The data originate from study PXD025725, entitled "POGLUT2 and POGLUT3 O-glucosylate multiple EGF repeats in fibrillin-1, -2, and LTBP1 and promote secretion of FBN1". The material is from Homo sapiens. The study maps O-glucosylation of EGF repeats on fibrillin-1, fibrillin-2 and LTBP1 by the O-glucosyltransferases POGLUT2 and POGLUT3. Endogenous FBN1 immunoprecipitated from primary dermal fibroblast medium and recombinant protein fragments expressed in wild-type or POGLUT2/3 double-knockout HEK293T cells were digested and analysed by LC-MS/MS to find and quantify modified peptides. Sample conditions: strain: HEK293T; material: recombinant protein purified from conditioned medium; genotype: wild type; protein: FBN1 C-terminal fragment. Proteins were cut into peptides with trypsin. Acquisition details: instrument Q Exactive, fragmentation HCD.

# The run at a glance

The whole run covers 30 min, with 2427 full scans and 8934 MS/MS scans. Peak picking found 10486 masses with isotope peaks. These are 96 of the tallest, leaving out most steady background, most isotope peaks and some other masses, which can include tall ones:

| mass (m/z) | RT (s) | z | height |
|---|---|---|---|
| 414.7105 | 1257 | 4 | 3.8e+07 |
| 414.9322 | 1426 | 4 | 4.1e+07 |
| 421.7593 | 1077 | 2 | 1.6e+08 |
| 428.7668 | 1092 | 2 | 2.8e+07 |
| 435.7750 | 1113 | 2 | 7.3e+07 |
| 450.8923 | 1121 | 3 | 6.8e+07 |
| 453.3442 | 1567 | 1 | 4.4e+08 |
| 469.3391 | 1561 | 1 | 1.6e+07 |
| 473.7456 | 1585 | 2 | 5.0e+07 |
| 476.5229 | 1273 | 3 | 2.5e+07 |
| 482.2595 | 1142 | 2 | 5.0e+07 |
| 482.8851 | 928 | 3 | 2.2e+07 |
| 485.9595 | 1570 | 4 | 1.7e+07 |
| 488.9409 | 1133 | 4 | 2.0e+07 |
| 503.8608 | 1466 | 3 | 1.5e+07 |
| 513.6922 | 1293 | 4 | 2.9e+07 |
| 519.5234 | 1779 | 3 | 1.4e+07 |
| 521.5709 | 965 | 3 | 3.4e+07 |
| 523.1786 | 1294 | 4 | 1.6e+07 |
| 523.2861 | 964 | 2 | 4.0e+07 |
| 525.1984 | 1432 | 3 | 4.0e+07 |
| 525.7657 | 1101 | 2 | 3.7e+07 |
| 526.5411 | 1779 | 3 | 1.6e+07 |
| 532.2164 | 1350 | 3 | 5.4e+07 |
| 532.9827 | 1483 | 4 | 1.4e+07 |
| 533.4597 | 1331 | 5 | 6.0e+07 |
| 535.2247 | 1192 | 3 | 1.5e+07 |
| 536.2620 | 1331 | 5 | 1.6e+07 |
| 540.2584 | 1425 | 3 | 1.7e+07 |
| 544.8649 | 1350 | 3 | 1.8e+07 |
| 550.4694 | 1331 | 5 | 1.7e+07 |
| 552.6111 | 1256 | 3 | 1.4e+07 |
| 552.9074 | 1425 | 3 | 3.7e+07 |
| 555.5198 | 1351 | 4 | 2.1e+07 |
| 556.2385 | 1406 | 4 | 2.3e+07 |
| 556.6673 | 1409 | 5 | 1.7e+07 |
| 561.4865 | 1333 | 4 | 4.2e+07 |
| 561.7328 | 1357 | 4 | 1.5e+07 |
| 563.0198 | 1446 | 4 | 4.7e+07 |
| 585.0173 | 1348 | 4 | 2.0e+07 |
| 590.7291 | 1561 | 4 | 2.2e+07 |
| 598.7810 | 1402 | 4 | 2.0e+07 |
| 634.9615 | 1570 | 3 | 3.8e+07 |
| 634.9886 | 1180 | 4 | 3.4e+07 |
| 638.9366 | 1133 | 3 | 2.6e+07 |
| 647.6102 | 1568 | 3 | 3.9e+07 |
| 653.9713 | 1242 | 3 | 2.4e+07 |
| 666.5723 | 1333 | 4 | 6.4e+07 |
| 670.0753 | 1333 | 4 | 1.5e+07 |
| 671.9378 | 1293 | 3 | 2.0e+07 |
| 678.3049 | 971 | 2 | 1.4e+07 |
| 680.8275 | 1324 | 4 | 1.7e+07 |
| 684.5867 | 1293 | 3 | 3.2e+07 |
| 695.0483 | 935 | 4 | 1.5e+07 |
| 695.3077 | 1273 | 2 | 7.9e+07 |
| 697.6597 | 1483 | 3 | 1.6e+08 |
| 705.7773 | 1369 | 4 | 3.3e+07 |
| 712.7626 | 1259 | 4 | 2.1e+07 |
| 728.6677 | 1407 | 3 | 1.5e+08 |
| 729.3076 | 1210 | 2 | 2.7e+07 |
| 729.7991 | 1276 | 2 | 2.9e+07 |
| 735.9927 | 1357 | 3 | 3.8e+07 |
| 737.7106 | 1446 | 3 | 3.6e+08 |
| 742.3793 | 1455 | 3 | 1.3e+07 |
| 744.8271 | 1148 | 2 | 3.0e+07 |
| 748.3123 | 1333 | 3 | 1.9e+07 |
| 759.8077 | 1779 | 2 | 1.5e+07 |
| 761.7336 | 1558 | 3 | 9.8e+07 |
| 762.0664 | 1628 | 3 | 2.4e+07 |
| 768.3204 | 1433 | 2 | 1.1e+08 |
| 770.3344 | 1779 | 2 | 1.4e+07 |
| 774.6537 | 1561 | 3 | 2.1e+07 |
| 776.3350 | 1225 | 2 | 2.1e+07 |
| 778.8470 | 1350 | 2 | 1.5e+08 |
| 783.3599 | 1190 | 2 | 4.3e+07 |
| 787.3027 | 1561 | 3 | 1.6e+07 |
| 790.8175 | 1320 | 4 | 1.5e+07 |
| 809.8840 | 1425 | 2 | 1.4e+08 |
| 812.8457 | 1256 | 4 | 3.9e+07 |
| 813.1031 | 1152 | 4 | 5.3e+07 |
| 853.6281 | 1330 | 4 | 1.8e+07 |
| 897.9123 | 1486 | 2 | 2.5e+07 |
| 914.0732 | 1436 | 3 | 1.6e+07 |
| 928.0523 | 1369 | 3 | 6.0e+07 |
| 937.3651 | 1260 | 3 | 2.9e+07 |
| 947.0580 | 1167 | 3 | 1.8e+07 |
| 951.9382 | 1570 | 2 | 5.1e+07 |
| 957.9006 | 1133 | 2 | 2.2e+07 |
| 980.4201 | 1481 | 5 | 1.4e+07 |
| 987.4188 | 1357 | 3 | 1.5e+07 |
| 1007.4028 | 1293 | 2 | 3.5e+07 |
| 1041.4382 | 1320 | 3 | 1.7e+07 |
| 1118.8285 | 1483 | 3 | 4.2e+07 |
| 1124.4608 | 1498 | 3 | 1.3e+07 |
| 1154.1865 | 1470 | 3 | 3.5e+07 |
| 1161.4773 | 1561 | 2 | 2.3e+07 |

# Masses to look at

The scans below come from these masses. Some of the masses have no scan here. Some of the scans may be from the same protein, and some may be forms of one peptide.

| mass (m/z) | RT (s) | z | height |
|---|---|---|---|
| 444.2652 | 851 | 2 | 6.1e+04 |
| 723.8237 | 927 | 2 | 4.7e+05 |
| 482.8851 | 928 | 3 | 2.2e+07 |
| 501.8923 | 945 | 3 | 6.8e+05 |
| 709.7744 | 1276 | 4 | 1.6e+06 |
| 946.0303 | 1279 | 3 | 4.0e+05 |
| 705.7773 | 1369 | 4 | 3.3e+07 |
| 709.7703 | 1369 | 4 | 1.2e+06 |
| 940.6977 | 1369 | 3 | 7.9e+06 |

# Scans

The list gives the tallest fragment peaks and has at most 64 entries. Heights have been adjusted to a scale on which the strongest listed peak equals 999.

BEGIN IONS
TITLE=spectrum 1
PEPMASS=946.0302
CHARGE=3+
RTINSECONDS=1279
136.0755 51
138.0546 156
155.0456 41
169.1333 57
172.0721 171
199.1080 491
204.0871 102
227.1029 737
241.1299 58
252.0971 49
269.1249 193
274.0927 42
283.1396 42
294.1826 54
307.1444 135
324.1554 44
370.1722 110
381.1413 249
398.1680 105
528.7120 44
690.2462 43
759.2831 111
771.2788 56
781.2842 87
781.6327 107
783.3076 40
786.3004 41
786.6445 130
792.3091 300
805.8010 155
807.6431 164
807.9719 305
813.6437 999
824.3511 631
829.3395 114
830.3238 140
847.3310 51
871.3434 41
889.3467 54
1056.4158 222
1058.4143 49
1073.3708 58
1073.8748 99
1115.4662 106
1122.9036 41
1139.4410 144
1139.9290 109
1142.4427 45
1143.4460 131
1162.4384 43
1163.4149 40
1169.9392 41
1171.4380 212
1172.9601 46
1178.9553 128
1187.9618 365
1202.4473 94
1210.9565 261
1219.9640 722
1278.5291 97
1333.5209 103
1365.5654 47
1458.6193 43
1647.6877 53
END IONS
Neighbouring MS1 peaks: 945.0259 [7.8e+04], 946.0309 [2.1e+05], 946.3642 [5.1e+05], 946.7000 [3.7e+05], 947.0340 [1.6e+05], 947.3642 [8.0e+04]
Call: GNPEPPVSGEM(ox)DDNSLSPEAC(cam)YEC(cam)K with a calcium ion in place of two protons (+37.947 Da) (unlocalised) (0.90)
Annotation: y2 = 307.1444, y5 = 759.2831, y6 = 830.3238, y8 = 1056.4158, y8++ = 528.7120, y9 = 1143.4460, y13++ = 805.8010, y18++ = 1073.3708, y19++ = 1122.9036, y20++ = 1171.4380, y21++ = 1219.9640, b2 = 172.0721, b3 = 269.1249, b4 = 398.1680, y20-CH4SO++ = 1139.4410, y20-H2O++ = 1162.4384, y21-CH4SO++ = 1187.9618, y21-H2O++ = 1210.9565, b2-NH3 = 155.0456, b3-NH3 = 252.0971, b4-NH3 = 381.1413, a3 = 241.1299, a4 = 370.1722, internal PPV = 294.1826, internal PEP = 324.1554, Imm-Y = 136.0755, y18++ M+1 = 1073.8748

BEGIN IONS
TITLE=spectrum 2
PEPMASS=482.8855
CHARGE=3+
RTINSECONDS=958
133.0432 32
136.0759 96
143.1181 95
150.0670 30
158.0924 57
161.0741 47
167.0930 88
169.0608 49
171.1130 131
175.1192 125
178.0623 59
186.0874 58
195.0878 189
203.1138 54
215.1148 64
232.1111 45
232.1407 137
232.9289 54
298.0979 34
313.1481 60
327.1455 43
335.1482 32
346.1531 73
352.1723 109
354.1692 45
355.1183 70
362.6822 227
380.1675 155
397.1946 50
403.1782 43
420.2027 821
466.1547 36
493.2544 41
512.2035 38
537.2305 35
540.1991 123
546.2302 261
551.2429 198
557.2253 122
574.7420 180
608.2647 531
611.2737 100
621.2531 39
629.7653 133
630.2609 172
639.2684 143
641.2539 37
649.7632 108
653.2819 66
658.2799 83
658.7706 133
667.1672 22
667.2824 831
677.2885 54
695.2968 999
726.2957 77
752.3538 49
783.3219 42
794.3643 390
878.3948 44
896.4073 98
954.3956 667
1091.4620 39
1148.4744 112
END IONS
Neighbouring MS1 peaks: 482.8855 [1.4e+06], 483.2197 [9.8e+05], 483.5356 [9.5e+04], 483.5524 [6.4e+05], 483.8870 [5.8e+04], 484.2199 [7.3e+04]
Call: IGQGHC(cam)VSGMGMGR (0.99)
Annotation: y1 = 175.1192, y2 = 232.1407, y4 = 420.2027, y5 = 551.2429, y6 = 608.2647, y7 = 695.2968, y8 = 794.3643, y9 = 954.3956, y10 = 1091.4620, y10++ = 546.2302, y11 = 1148.4744, y11++ = 574.7420, y13++ = 667.2824, b2 = 171.1130, b5 = 493.2544, b6 = 653.2819, b6++ = 327.1455, b7 = 752.3538, b9 = 896.4073, y1-NH3 = 158.0924, y2-NH3 = 215.1148, y3-NH3 = 346.1531, y4-NH3 = 403.1782, y7-H2O = 677.2885, y10-H2O++ = 537.2305, y12-H2O++ = 629.7653, y12-NH3++ = 630.2609, y13-H2O++ = 658.2799, y13-NH3++ = 658.7706, b9-H2O = 878.3948, a2 = 143.1181, internal GH-CO = 167.0930, internal GQ = 186.0874, internal GH = 195.0878, internal HC(cam) = 298.0979, internal GHC(cam) = 355.1183, internal GQGH = 380.1675, Imm-C(cam) = 133.0432

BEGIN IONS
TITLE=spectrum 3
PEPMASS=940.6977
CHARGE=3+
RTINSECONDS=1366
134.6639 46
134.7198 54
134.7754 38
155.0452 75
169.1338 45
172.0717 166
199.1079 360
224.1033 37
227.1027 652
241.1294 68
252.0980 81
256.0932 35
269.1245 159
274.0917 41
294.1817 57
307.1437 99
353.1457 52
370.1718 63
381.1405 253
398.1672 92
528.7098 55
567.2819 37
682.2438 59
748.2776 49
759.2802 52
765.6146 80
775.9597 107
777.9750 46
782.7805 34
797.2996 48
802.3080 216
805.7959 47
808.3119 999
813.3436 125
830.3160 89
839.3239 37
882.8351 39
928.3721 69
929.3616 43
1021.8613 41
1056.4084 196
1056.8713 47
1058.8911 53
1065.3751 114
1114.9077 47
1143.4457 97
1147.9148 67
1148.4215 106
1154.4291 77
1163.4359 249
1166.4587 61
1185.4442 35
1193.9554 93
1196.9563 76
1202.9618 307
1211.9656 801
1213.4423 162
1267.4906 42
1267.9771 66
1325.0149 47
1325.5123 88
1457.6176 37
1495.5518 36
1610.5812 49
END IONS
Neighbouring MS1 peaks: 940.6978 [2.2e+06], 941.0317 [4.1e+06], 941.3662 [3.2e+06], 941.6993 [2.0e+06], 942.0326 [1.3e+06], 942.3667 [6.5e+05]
Call: no confident match

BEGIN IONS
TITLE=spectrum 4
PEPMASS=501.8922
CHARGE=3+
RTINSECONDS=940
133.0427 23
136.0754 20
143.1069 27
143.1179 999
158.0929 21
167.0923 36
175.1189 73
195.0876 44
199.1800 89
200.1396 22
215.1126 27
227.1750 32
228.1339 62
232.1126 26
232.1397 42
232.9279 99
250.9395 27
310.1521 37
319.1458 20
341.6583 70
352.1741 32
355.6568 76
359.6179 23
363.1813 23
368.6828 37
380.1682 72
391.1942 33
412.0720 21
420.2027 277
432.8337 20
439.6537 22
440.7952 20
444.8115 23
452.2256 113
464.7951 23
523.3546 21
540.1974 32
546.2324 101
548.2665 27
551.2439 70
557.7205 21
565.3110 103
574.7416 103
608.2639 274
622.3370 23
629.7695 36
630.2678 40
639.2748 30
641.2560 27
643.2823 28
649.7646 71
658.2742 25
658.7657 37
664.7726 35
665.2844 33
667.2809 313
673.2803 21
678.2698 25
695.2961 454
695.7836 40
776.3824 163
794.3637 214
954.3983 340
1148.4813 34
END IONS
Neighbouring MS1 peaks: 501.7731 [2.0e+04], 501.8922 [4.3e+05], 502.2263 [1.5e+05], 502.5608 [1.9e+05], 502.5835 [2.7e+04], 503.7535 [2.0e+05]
Against scan 2, this peptide measures about 57.02 Da heavier. The peaks in common include that scan's y6, y7, y8, y9, y10++, y11, y11++ and y13++. Shifted by that mass, divided by the ion's charge: scan 2's b2 to 228.1339, b6++ to 355.6568.
Call: (cam)-IGQGHC(cam)VSGMGMGR (0.70)
Annotation: y1 = 175.1189, y2 = 232.1397, y3 = 363.1813, y4 = 420.2027, y5 = 551.2439, y6 = 608.2639, y7 = 695.2961, y8 = 794.3637, y9 = 954.3983, y10++ = 546.2324, y11 = 1148.4813, y11++ = 574.7416, y13++ = 667.2809, b2 = 228.1339, b6++ = 355.6568, b13++ = 665.2844, y1-NH3 = 158.0929, y2-NH3 = 215.1126, y7-NH3 = 678.2698, y12-H2O++ = 629.7695, y13-H2O++ = 658.2742, y13-NH3++ = 658.7657, a1 = 143.1179, a2 = 200.1396, internal GH-CO = 167.0923, internal GH = 195.0876, internal GQGH = 380.1682, Imm-C(cam) = 133.0427, y12-H2O++ M+1 = 630.2678

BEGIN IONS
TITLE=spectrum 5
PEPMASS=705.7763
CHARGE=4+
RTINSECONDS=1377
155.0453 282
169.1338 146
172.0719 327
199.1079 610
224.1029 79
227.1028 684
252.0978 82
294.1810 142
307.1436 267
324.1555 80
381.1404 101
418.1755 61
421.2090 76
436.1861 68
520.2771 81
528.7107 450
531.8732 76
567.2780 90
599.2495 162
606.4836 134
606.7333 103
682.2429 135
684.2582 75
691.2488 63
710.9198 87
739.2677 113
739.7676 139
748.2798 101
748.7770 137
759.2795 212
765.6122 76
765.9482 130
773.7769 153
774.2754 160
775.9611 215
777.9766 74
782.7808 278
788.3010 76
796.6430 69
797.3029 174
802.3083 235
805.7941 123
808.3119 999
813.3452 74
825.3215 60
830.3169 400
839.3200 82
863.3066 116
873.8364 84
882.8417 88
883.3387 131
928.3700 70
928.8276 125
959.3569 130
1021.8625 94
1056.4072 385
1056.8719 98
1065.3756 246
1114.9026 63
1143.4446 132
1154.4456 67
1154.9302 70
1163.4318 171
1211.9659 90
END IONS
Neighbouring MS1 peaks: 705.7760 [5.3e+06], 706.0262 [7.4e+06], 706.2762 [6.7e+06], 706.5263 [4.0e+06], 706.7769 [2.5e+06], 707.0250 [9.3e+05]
Call: none found

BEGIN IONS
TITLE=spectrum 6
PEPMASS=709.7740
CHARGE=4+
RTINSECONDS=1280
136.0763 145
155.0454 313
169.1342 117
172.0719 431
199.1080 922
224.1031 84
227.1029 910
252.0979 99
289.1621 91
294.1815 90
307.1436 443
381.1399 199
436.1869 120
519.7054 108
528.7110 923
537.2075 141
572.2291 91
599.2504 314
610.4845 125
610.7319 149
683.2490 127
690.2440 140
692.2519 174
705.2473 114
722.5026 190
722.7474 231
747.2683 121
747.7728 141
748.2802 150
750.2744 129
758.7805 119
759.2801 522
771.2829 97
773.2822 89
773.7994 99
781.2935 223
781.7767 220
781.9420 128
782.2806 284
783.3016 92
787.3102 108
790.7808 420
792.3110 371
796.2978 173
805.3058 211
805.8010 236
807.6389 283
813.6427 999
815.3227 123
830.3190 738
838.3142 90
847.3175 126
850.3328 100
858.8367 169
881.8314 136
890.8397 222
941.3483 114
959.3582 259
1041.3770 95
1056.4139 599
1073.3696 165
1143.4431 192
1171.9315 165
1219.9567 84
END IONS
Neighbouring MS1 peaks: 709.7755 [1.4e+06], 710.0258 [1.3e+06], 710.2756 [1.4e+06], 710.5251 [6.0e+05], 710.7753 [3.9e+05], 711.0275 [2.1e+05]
The same neutral mass as scan 1, in a different charge state and at about the same time. Recurring here: that scan's y5, y6, y8, y8++, y9, y13++, y18++ and y21++.
Call: GNPEPPVSGEM(ox)DDNSLSPEAC(cam)YEC(cam)K with a calcium ion in place of two protons (+37.947 Da) (unlocalised) (0.85)
Annotation: y2 = 307.1436, y3 = 436.1869, y4 = 599.2504, y5 = 759.2801, y6 = 830.3190, y7 = 959.3582, y8 = 1056.4139, y8++ = 528.7110, y9 = 1143.4431, y9++ = 572.2291, y13++ = 805.8010, y18++ = 1073.3696, y21++ = 1219.9567, b2 = 172.0719, y7-H2O = 941.3483, y8-H2O++ = 519.7054, y18-CH4SO++ = 1041.3770, b2-NH3 = 155.0454, b3-NH3 = 252.0979, b4-NH3 = 381.1399, internal PPV = 294.1815, internal PEAC(cam)YE = 750.2744, Imm-Y = 136.0763

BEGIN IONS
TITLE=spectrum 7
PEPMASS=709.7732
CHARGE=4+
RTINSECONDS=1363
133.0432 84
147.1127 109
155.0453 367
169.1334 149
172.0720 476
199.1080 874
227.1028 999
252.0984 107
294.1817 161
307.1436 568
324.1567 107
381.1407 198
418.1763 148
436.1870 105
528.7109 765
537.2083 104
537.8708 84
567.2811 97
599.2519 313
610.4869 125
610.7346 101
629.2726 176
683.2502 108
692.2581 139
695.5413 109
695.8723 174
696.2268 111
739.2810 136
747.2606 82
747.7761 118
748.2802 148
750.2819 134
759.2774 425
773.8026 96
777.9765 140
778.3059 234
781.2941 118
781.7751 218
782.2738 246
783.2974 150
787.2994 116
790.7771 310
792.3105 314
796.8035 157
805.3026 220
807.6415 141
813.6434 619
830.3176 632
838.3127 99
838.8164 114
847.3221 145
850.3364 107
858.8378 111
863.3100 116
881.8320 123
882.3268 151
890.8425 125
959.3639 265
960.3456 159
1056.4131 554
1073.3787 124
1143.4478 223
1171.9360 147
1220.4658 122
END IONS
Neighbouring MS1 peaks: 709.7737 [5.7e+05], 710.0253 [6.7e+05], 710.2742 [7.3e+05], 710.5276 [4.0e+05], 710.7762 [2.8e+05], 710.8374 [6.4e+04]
The same precursor as scan 6. A modification may sit on another residue here, which would move the fragments between the two sites. The peaks in common include that scan's y4, y5, y6, y7, y8, y8++, y9 and y18++.
Call: GNPEPPVSGEM(ox)DDNSLSPEAC(cam)YEC(cam)K with a calcium ion in place of two protons (+37.947 Da); the site is not settled (0.80)
Annotation: y1 = 147.1127, y2 = 307.1436, y3 = 436.1870, y4 = 599.2519, y5 = 759.2774, y6 = 830.3176, y7 = 959.3639, y8 = 1056.4131, y8++ = 528.7109, y9 = 1143.4478, y14++ = 863.3100, y18++ = 1073.3787, b2 = 172.0720, y3-H2O = 418.1763, y13-NH3++ = 778.3059, b2-NH3 = 155.0453, b3-NH3 = 252.0984, b4-NH3 = 381.1407, internal PE-CO = 199.1080, internal PE = 227.1028, internal PPV = 294.1817, internal PEP = 324.1567, internal PPVSGE = 567.2811, internal PEAC(cam)YE = 750.2819, Imm-C(cam) = 133.0432

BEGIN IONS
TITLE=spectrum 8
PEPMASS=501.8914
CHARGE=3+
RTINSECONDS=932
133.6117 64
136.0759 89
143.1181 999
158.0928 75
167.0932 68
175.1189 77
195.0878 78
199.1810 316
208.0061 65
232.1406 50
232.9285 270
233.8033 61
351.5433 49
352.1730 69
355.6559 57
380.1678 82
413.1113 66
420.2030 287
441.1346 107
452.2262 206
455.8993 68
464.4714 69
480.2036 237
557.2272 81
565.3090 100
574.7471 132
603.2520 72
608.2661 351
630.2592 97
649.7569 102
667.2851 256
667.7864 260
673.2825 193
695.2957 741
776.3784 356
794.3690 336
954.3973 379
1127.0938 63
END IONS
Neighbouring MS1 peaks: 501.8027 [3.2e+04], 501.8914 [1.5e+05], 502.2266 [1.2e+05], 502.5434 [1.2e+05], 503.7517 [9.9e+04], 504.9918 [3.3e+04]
Against scan 2, this peptide measures about 57.02 Da heavier. The peaks in common include scan 2's y1, y2, y4, y6, y7, y8 and y9. Shifted by that mass, divided by the ion's charge: that scan's b6++ to 355.6559, y10++ to 574.7471, y11++ to 603.2520.
Call: IGQGH(cam)C(cam)VSGMGMGR (0.70); (cam)-IGQGHC(cam)VSGMGMGR (0.15)
Annotation, assuming the first: y1 = 175.1189, y2 = 232.1406, y4 = 420.2030, y6 = 608.2661, y7 = 695.2957, y8 = 794.3690, y9 = 954.3973, y10++ = 574.7471, y11++ = 603.2520, y12++ = 667.2851, b6++ = 355.6559, y1-NH3 = 158.0928, a2 = 143.1181, internal QGH(cam) = 380.1678, y12++ M+1 = 667.7864

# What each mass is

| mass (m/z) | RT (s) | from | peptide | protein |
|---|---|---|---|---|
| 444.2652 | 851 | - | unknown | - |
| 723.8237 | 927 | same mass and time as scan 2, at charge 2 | IGQGHC(cam)VSGMGMGR | FBN1 |
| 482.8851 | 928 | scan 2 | IGQGHC(cam)VSGMGMGR | FBN1 |
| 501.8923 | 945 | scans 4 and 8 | IGQGH(cam)C(cam)VSGMGMGR (site uncertain) | FBN1 |
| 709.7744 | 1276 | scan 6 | GNPEPPVSGEM(ox)DDNSLSPEAC(cam)YEC(cam)K, carrying a calcium ion in place of two protons (+37.947 Da) at an undetermined site | FBN1 |
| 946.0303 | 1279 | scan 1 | GNPEPPVSGEM(ox)DDNSLSPEAC(cam)YEC(cam)K plus a calcium ion in place of two protons (+37.947 Da), site not determined | FBN1 |
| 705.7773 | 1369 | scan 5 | unknown | - |
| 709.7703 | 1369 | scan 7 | GNPEPPVSGEM(ox)DDNSLSPEAC(cam)YEC(cam)K + a calcium ion in place of two protons (+37.947 Da) (site open) (uncertain) | FBN1, if the peptide is right |
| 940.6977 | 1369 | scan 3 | unknown | - |

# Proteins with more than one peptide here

- Scans 1, 2, 6 and 8: 2 peptides of Fibrillin-1 (FBN1, P35555). These scans cover residues 2681-2719 of its 2871 residues. Scans 4 and 7 may belong here too.